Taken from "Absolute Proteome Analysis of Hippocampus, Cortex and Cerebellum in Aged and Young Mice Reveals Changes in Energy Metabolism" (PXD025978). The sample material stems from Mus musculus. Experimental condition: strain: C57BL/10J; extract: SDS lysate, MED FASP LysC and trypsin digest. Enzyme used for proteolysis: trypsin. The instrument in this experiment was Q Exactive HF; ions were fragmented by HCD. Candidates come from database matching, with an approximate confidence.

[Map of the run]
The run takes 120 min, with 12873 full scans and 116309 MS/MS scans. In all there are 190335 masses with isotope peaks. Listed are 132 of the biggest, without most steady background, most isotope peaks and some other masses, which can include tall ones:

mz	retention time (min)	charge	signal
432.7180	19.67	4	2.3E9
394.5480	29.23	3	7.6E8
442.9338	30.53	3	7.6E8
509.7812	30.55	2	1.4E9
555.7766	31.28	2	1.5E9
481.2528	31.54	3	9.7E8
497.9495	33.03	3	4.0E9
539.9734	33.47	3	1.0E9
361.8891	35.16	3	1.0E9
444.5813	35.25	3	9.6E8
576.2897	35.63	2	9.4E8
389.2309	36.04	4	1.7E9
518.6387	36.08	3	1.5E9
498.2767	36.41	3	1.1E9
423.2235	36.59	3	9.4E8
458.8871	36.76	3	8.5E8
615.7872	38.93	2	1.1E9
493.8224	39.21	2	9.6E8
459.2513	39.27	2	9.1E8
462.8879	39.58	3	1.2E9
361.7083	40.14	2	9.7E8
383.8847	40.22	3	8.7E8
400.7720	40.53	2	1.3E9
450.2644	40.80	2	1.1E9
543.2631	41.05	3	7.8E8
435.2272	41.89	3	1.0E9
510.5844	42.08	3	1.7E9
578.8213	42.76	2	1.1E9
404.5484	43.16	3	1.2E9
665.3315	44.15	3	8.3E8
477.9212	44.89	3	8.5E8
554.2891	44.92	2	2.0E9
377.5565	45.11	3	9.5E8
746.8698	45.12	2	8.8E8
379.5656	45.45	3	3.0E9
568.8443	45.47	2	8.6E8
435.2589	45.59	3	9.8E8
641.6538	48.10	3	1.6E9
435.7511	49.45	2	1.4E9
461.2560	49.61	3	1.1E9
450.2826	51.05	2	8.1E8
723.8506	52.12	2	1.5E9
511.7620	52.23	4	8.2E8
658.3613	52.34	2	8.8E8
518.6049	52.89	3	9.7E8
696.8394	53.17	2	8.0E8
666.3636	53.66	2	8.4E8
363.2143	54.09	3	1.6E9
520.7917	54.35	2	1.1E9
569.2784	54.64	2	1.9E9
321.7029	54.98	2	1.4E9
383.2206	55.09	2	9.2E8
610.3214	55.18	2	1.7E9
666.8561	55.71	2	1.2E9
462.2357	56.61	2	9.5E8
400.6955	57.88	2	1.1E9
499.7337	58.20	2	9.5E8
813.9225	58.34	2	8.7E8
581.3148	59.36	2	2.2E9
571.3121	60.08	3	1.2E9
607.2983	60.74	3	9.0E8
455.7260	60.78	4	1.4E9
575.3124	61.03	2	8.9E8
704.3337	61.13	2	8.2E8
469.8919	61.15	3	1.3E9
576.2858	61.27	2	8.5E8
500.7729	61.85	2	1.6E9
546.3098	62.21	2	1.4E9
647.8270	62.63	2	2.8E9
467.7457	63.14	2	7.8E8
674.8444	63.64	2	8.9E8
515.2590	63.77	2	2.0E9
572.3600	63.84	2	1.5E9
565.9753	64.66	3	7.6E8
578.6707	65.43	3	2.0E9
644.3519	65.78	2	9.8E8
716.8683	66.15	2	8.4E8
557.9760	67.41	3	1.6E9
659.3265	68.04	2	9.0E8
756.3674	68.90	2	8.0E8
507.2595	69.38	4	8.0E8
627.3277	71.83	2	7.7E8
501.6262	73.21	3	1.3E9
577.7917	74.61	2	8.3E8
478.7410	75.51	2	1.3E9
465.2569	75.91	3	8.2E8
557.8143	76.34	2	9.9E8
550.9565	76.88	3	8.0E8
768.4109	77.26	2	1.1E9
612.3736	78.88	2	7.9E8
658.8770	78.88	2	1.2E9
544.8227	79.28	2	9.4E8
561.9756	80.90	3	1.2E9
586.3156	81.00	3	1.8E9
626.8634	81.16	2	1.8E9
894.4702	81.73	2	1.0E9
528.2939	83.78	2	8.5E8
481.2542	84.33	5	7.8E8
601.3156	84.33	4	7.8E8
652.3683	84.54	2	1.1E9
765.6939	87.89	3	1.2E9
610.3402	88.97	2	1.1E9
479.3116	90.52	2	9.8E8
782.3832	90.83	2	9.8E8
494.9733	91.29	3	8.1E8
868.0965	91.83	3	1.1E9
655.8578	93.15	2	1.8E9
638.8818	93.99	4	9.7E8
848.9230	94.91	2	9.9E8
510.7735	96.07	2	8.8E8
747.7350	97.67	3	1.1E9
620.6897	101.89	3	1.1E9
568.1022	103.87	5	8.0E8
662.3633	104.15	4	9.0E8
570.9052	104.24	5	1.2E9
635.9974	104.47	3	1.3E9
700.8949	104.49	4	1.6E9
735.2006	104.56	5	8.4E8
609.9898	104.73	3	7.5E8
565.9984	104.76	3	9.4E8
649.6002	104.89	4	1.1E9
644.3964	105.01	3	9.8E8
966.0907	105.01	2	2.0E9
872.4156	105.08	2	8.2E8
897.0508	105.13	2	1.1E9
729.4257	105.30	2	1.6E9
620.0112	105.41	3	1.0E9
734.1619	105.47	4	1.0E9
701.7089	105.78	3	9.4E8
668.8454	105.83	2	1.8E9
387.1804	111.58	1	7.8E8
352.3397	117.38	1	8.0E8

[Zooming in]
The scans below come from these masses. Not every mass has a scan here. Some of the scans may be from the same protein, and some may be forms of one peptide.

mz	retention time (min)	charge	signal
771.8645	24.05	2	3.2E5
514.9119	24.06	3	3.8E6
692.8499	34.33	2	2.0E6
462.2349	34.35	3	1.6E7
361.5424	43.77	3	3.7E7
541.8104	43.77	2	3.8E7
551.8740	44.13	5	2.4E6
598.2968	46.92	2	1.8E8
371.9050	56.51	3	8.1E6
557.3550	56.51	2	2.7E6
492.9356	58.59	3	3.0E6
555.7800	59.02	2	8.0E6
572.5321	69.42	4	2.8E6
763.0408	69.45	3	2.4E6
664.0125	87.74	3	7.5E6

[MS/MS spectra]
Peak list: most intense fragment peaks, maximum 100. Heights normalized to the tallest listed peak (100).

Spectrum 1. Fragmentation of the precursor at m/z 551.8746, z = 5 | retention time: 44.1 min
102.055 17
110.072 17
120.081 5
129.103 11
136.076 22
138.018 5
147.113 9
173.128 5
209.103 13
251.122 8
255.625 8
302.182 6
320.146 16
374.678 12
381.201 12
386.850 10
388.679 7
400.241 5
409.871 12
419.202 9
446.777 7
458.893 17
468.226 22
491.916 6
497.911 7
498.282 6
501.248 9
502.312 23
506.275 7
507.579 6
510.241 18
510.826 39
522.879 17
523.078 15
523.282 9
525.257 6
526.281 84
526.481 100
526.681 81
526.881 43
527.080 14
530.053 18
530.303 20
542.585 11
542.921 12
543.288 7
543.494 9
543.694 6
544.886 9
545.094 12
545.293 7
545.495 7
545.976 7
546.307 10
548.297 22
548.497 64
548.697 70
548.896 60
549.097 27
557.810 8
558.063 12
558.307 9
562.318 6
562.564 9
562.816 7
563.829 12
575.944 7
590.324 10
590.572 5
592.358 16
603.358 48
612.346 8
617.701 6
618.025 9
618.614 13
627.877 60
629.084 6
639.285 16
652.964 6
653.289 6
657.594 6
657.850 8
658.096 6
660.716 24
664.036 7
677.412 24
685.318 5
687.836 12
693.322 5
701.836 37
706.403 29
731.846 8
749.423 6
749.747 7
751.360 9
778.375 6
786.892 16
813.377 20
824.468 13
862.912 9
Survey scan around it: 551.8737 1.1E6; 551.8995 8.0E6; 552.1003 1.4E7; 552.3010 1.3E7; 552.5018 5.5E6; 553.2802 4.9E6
Interpretation: AHTVPAHQDRAYDYVECPVTGARAK, 90%
Ions assigned: 147.113 -> y1, 502.312 -> y5, 603.358 -> y6, 302.182 -> y6++, 400.241 -> y8++, 209.103 -> b2, 506.275 -> b5, 731.846 -> b13++, 813.377 -> b14++, 542.585 -> b14+++, 862.912 -> b15++, 618.614 -> b16+++, 652.964 -> b17+++, 685.318 -> b18+++, 129.103 -> y1-H2O, 102.055 -> Imm-E, 110.072 -> Imm-H, 136.076 -> Imm-Y, 542.921 -> b14+++ M+1

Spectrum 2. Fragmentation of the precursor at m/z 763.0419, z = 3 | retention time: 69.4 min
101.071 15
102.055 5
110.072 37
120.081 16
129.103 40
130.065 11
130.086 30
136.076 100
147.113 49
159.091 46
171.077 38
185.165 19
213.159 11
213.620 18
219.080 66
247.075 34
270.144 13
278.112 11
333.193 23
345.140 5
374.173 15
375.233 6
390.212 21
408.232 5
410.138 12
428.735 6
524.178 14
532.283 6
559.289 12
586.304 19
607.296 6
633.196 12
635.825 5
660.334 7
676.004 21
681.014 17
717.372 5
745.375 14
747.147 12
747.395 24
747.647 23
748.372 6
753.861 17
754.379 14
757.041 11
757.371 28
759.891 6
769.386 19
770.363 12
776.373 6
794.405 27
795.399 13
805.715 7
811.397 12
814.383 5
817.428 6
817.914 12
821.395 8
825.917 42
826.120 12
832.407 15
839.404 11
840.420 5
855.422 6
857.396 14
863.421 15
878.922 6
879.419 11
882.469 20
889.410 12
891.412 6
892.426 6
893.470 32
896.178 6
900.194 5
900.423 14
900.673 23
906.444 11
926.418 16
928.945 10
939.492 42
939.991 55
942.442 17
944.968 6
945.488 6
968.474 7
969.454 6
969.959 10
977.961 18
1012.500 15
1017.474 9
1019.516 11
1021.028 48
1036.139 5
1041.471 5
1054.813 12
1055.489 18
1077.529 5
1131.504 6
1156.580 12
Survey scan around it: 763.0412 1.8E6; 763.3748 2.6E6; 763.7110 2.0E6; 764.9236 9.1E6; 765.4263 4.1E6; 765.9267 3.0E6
Interpretation: DMYNIIRIHNQNNEQAWK, 99%
Ions assigned: 147.113 -> y1, 333.193 -> y2, 532.283 -> y4, 889.410 -> y7, 1017.474 -> y8, 1131.504 -> y9, 769.386 -> y12++, 825.917 -> y13++, 882.469 -> y14++, 939.492 -> y15++, 1021.028 -> y16++, 681.014 -> y16+++, 247.075 -> b2, 410.138 -> b3, 524.178 -> b4, 906.444 -> b7, 1019.516 -> b8, 1156.580 -> b9, 635.825 -> b10++, 942.442 -> b15++, 977.961 -> b16++, 129.103 -> y1-H2O, 130.086 -> y1-NH3, 817.428 -> y13-NH3++, 1012.500 -> y16-NH3++, 1077.529 -> y17-H2O++, 748.372 -> b12-NH3++, 969.454 -> b16-NH3++, 219.080 -> a2, 757.041 -> precursor-H2O+++, 757.371 -> precursor-NH3+++, 278.112 -> internal YN, 101.071 -> Imm-Q, 102.055 -> Imm-E, 110.072 -> Imm-H, 136.076 -> Imm-Y, 159.091 -> Imm-W, 939.991 -> y15++ M+1, 969.959 -> b16-NH3++ M+1

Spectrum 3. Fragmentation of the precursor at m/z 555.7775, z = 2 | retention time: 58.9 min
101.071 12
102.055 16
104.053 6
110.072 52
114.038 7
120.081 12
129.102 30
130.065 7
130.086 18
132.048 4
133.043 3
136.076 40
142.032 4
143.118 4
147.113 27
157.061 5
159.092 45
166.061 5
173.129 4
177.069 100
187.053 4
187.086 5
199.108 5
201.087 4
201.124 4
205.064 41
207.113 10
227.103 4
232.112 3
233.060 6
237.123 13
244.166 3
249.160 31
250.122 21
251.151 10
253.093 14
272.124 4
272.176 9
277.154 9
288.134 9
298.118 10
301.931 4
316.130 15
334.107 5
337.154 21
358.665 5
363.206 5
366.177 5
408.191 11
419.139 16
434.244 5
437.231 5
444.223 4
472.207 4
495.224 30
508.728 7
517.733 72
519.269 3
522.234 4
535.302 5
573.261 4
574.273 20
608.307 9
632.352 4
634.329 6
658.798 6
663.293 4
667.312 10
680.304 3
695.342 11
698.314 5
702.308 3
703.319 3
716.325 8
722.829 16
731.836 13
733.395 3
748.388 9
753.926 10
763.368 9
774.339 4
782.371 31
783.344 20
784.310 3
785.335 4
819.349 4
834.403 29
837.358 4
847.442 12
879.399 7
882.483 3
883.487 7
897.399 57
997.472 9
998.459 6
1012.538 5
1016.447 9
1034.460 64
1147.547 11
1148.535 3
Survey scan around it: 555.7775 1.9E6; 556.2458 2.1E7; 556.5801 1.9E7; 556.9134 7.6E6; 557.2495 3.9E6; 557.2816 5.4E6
Interpretation: LYAEAEALCK, 99%
Ions assigned: 147.113 -> y1, 250.122 -> y2, 363.206 -> y3, 434.244 -> y4, 634.329 -> y6, 763.368 -> y7, 834.403 -> y8, 997.472 -> y9, 277.154 -> b2, 129.102 -> y1-H2O, 130.086 -> y1-NH3, 232.112 -> y2-H2O, 249.160 -> a2, 102.055 -> Imm-E, 136.076 -> Imm-Y
Probable second peptide in the scan: TCEWIHDSSLSASCK (3+, m/z 556.25): 205.064 -> b2, 334.107 -> b3, 337.154 -> y3, 408.191 -> y4, 495.224 -> y5, 608.307 -> y6, 695.342 -> y7, 782.371 -> y8, 897.399 -> y9, 1034.460 -> y10, 1147.547 -> y11

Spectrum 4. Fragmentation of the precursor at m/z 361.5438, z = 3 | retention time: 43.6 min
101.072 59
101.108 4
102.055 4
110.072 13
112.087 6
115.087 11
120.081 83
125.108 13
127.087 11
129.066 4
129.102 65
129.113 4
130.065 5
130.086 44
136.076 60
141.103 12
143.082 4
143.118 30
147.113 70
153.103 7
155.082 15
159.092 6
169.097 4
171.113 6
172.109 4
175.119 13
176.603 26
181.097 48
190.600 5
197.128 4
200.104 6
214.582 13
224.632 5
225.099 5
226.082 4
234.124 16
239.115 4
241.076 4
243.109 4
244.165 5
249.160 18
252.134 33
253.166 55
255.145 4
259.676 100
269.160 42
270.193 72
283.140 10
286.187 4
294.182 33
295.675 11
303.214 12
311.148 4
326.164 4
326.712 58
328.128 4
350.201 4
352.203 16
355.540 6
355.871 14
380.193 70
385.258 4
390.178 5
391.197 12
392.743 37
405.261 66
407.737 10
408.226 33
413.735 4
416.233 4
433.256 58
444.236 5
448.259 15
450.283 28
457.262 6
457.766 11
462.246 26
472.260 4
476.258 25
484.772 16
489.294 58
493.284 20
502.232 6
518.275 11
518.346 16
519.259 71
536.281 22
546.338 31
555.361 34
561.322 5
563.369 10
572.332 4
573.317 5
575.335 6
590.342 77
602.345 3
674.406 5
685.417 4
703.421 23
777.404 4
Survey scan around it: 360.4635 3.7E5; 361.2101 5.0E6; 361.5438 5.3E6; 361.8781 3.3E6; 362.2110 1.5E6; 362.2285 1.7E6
Interpretation: LRYIQNFK picked at isotope +1, 99%
Ions assigned: 147.113 -> y1, 294.182 -> y2, 408.226 -> y3, 536.281 -> y4, 484.772 -> y7++, 270.193 -> b2, 433.256 -> b3, 546.338 -> b4, 674.406 -> b5, 129.102 -> y1-H2O, 130.086 -> y1-NH3, 391.197 -> y3-NH3, 518.275 -> y4-H2O, 519.259 -> y4-NH3, 476.258 -> y7-NH3++, 253.166 -> b2-NH3, 127.087 -> b2-NH3++, 416.233 -> b3-NH3, 405.261 -> a3, 518.346 -> a4, 355.540 -> precursor-NH3+++, 390.178 -> internal QNF, 101.072 -> Imm-Q, 101.108 -> Imm-K, 112.087 -> Imm-R-NH3, 120.081 -> Imm-F, 129.113 -> Imm-R, 136.076 -> Imm-Y, 355.871 -> precursor-NH3+++ M+1

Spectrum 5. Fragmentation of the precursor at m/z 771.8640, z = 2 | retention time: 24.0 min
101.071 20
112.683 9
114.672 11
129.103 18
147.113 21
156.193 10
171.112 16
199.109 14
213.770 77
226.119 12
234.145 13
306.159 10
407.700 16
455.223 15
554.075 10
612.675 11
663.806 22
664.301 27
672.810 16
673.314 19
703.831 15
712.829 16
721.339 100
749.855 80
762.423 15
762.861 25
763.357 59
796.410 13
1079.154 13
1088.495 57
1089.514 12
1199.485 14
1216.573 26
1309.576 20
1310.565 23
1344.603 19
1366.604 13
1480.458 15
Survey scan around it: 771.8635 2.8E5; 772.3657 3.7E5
Interpretation: TPQQYEREYNSK, 99%
Ions assigned: 147.113 -> y1, 234.145 -> y2, 796.410 -> y6, 1088.495 -> y8, 1216.573 -> y9, 1344.603 -> y10, 672.810 -> y10++, 721.339 -> y11++, 199.109 -> b2, 455.223 -> b4, 1309.576 -> b10, 129.103 -> y1-H2O, 663.806 -> y10-H2O++, 664.301 -> y10-NH3++, 712.829 -> y11-NH3++, 171.112 -> a2, 762.861 -> precursor-H2O++, 763.357 -> precursor-NH3++, 226.119 -> internal PQ, 101.071 -> Imm-Q, 673.314 -> y10++ M+1

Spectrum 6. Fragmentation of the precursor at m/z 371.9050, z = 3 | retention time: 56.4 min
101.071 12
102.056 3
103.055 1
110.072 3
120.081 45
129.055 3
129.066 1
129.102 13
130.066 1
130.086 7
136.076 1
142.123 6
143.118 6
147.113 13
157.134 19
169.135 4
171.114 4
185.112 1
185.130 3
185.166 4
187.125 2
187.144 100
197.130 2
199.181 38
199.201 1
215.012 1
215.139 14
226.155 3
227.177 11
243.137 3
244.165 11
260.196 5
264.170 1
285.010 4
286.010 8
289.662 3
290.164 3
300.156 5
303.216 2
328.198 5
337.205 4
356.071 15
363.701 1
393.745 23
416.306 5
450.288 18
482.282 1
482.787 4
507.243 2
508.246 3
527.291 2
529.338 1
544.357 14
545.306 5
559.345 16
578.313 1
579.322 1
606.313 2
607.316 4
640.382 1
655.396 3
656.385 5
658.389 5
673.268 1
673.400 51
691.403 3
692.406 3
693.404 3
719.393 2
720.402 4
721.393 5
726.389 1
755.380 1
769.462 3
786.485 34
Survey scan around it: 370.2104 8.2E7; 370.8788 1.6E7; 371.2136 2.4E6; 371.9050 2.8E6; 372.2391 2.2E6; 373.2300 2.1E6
Interpretation: TIILEQLRK, 99%
Ions assigned: 147.113 -> y1, 303.216 -> y2, 544.357 -> y4, 673.400 -> y5, 337.205 -> y5++, 786.485 -> y6, 393.745 -> y6++, 450.288 -> y7++, 215.139 -> b2, 129.102 -> y1-H2O, 130.086 -> y1-NH3, 264.170 -> y4-NH3++, 655.396 -> y5-H2O, 328.198 -> y5-H2O++, 769.462 -> y6-NH3, 197.130 -> b2-H2O, 187.144 -> a2, 199.181 -> internal II-CO, 227.177 -> internal II, 243.137 -> internal LE, 527.291 -> internal EQLR, 101.071 -> Imm-Q, 102.056 -> Imm-E

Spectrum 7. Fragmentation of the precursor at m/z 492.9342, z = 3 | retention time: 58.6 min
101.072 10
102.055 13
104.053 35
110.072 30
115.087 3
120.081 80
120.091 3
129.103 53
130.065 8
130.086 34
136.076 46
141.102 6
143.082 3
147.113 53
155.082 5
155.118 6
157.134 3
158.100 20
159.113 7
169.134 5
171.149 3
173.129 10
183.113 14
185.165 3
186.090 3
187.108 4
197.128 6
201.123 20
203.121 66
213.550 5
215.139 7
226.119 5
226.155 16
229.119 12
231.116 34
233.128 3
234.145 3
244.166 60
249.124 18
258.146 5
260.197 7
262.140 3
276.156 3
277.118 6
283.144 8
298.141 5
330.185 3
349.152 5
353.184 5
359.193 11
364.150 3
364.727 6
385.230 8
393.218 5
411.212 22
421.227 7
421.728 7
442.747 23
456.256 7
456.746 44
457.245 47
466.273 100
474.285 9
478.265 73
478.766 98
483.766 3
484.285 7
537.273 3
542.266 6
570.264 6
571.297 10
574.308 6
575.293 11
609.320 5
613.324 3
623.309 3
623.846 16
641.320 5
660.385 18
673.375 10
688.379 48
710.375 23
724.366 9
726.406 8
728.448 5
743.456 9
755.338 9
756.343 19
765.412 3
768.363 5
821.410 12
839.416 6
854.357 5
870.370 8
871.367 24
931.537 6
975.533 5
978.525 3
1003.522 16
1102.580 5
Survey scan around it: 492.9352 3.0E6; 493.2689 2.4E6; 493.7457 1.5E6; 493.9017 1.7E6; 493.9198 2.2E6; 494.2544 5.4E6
Interpretation: MVVTDPRYSALPK, 99%
Ions assigned: 147.113 -> y1, 244.166 -> y2, 931.537 -> y8, 466.273 -> y8++, 574.308 -> y10++, 623.846 -> y11++, 673.375 -> y12++, 231.116 -> b2, 330.185 -> b3, 129.103 -> y1-H2O, 130.086 -> y1-NH3, 226.155 -> y2-H2O, 203.121 -> a2, 575.293 -> internal PRYSA, 688.379 -> internal PRYSAL, 104.053 -> Imm-M, 136.076 -> Imm-Y

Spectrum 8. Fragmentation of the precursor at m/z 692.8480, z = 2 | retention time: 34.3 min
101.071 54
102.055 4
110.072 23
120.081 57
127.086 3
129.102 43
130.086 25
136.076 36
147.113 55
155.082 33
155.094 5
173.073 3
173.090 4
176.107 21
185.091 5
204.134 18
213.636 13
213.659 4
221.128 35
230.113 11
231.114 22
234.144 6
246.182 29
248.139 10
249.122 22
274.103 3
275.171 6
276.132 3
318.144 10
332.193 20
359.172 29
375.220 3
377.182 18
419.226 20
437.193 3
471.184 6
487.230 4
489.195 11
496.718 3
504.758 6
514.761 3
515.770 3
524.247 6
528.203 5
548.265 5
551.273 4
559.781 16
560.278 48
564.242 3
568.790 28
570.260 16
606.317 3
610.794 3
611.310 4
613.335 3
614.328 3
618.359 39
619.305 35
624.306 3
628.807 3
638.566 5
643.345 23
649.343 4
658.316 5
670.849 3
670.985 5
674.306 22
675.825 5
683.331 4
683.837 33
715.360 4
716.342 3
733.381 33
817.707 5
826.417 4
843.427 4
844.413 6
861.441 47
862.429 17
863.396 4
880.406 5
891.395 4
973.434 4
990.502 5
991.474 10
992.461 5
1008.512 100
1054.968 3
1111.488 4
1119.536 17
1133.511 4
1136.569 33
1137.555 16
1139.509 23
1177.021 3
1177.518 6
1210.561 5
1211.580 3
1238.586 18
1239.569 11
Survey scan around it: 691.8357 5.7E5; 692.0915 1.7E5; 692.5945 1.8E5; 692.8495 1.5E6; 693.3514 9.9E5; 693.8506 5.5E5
Interpretation: FTQFQDSREVK, 99%
Ions assigned: 147.113 -> y1, 246.182 -> y2, 375.220 -> y3, 618.359 -> y5, 733.381 -> y6, 861.441 -> y7, 1008.512 -> y8, 504.758 -> y8++, 1136.569 -> y9, 568.790 -> y9++, 619.305 -> y10++, 249.122 -> b2, 377.182 -> b3, 524.247 -> b4, 1139.509 -> b9, 570.260 -> b9++, 1238.586 -> b10, 129.102 -> y1-H2O, 130.086 -> y1-NH3, 715.360 -> y6-H2O, 843.427 -> y7-H2O, 844.413 -> y7-NH3, 990.502 -> y8-H2O, 991.474 -> y8-NH3, 1119.536 -> y9-NH3, 559.781 -> y9-H2O++, 560.278 -> y9-NH3++, 231.114 -> b2-H2O, 359.172 -> b3-H2O, 992.461 -> b8-H2O, 610.794 -> b10-H2O++, 221.128 -> a2, 683.837 -> precursor-H2O++, 230.113 -> internal TQ, 248.139 -> internal QF-CO, 276.132 -> internal QF, 101.071 -> Imm-Q, 102.055 -> Imm-E, 120.081 -> Imm-F

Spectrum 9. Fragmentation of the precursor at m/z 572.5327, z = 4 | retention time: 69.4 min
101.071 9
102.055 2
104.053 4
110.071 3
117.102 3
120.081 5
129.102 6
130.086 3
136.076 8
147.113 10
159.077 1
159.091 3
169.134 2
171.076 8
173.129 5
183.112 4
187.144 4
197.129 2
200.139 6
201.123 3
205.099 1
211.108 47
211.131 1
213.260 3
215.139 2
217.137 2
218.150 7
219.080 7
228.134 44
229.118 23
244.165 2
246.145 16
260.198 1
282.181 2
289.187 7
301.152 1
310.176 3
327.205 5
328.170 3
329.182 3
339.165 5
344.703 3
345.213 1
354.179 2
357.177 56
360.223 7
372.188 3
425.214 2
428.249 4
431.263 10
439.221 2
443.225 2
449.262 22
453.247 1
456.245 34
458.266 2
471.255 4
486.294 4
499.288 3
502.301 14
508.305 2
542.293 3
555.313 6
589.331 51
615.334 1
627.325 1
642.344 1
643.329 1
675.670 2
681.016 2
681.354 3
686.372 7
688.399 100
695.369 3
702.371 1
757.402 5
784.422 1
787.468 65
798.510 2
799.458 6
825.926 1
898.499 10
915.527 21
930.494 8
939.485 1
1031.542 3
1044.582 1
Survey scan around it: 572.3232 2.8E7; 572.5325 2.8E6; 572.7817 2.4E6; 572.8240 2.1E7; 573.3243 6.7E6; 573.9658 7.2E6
Same neutral mass as scan 2, at another charge and at about the same time. Shared peaks include that scan's y1, y13++, y15++ and y16+++.
Interpretation: DMYNIIRIHNQNNEQAWK, 60%
Ions assigned: 147.113 -> y1, 825.926 -> y13++, 939.485 -> y15++, 681.016 -> y16+++, 129.102 -> y1-H2O, 130.086 -> y1-NH3, 643.329 -> y5-H2O, 930.494 -> y15-H2O++, 219.080 -> a2, 101.071 -> Imm-Q, 102.055 -> Imm-E, 104.053 -> Imm-M, 110.071 -> Imm-H, 136.076 -> Imm-Y, 159.091 -> Imm-W, 681.354 -> y16+++ M+1

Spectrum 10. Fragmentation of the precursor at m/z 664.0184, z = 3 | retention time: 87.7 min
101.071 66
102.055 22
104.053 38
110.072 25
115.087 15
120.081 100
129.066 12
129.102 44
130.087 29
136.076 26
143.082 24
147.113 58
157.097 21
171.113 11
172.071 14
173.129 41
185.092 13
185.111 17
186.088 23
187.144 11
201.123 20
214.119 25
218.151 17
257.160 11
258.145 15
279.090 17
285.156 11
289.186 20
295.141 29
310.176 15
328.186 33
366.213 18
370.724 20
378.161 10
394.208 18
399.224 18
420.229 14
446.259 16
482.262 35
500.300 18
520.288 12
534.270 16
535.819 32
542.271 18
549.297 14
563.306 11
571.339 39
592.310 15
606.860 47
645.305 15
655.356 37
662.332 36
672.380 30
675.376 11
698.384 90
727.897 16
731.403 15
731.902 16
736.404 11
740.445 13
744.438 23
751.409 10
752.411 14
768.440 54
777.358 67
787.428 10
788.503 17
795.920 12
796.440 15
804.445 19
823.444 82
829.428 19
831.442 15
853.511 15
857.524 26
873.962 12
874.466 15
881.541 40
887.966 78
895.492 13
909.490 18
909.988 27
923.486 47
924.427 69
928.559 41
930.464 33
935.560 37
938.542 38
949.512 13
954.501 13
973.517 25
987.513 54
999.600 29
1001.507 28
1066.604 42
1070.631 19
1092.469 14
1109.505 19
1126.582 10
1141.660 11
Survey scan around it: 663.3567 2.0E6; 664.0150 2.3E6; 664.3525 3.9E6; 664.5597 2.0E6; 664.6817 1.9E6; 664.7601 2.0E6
Interpretation: GNDVRIILGQFDQNMAAK, 90%
Ions assigned: 147.113 -> y1, 218.151 -> y2, 289.186 -> y3, 420.229 -> y4, 534.270 -> y5, 662.332 -> y6, 777.358 -> y7, 924.427 -> y8, 1109.505 -> y10, 909.988 -> y16++, 172.071 -> b2, 542.271 -> b5, 655.356 -> b6, 328.186 -> b6++, 768.440 -> b7, 938.542 -> b9, 1066.604 -> b10, 129.102 -> y1-H2O, 130.087 -> y1-NH3, 201.123 -> y2-NH3, 645.305 -> y6-NH3, 1092.469 -> y10-NH3, 751.409 -> b7-NH3, 740.445 -> a7, 101.071 -> Imm-Q, 104.053 -> Imm-M, 120.081 -> Imm-F

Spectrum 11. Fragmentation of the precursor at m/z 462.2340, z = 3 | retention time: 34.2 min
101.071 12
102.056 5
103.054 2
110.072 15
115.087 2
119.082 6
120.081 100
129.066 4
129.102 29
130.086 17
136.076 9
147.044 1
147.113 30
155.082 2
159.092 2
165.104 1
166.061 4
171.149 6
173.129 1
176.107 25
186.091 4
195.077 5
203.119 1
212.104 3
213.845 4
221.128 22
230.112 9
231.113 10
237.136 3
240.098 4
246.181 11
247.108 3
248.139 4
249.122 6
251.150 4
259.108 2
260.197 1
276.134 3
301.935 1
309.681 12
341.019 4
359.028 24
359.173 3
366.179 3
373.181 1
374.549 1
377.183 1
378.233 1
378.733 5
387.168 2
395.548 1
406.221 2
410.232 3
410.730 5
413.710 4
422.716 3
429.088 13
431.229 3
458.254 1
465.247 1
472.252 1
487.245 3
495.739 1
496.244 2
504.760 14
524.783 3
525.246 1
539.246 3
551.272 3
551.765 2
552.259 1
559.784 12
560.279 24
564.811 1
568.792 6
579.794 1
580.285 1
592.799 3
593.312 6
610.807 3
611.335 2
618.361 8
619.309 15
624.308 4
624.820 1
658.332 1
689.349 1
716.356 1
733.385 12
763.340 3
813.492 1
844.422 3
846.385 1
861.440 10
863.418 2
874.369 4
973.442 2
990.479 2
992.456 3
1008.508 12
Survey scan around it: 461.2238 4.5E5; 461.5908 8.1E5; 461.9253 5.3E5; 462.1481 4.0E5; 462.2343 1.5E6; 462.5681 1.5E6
Same neutral mass as scan 8, in a different charge state and at about the same time. Recurring here: that scan's y2, y5, y6, y7, y8, y8++, y9++ and y10++.
Interpretation: FTQFQDSREVK, 99%
Ions assigned: 147.113 -> y1, 246.181 -> y2, 618.361 -> y5, 309.681 -> y5++, 733.385 -> y6, 861.440 -> y7, 431.229 -> y7++, 1008.508 -> y8, 504.760 -> y8++, 568.792 -> y9++, 619.309 -> y10++, 249.122 -> b2, 377.183 -> b3, 129.102 -> y1-H2O, 130.086 -> y1-NH3, 716.356 -> y6-NH3, 844.422 -> y7-NH3, 422.716 -> y7-NH3++, 496.244 -> y8-NH3++, 559.784 -> y9-H2O++, 560.279 -> y9-NH3++, 610.807 -> y10-NH3++, 231.113 -> b2-H2O, 359.173 -> b3-H2O, 992.456 -> b8-H2O, 221.128 -> a2, 212.104 -> internal TQ-H2O, 230.112 -> internal TQ, 248.139 -> internal QF-CO, 276.134 -> internal QF, 373.181 -> internal SRE, 472.252 -> internal SREV, 101.071 -> Imm-Q, 102.056 -> Imm-E, 120.081 -> Imm-F

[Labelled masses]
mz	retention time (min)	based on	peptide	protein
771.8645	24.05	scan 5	TPQQYEREYNSK	Gabbr2
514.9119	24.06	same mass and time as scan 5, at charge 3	TPQQYEREYNSK	Gabbr2
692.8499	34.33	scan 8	FTQFQDSREVK	Gabbr2
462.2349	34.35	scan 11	FTQFQDSREVK	Gabbr2
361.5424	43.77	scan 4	LRYIQNFK picked at isotope +1	Brox
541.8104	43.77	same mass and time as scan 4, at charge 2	LRYIQNFK picked at isotope +1	Brox
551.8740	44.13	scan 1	AHTVPAHQDRAYDYVECPVTGARAK	Hccs
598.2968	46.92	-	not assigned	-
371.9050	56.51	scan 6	TIILEQLRK	Gabbr2
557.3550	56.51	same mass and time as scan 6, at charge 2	TIILEQLRK	Gabbr2
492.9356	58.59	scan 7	MVVTDPRYSALPK	Prpf40b
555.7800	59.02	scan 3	LYAEAEALCK	Brox
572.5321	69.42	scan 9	DMYNIIRIHNQNNEQAWK (uncertain)	Hccs, if the peptide is right
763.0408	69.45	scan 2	DMYNIIRIHNQNNEQAWK	Hccs
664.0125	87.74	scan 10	GNDVRIILGQFDQNMAAK	Gabbr2

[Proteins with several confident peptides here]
- Scans 1 and 2: 2 peptides of Holocytochrome c-type synthase (Hccs, P53702). These scans cover residues 54-78 and 150-167 of its 272 residues. Scan 9 may belong here too.
- Scans 3 and 4: 2 peptides of BRO1 domain-containing protein BROX (Brox, Q8K2Q7). These scans cover residues 84-91 and 280-289 of its 411 residues.
- Scans 5, 6, 8, 10 and 11: 4 peptides of Gamma-aminobutyric acid type B receptor subunit 2 (Gabbr2, Q80T41). These scans cover residues 244-261, 333-344, 427-437 and 467-475 of its 940 residues.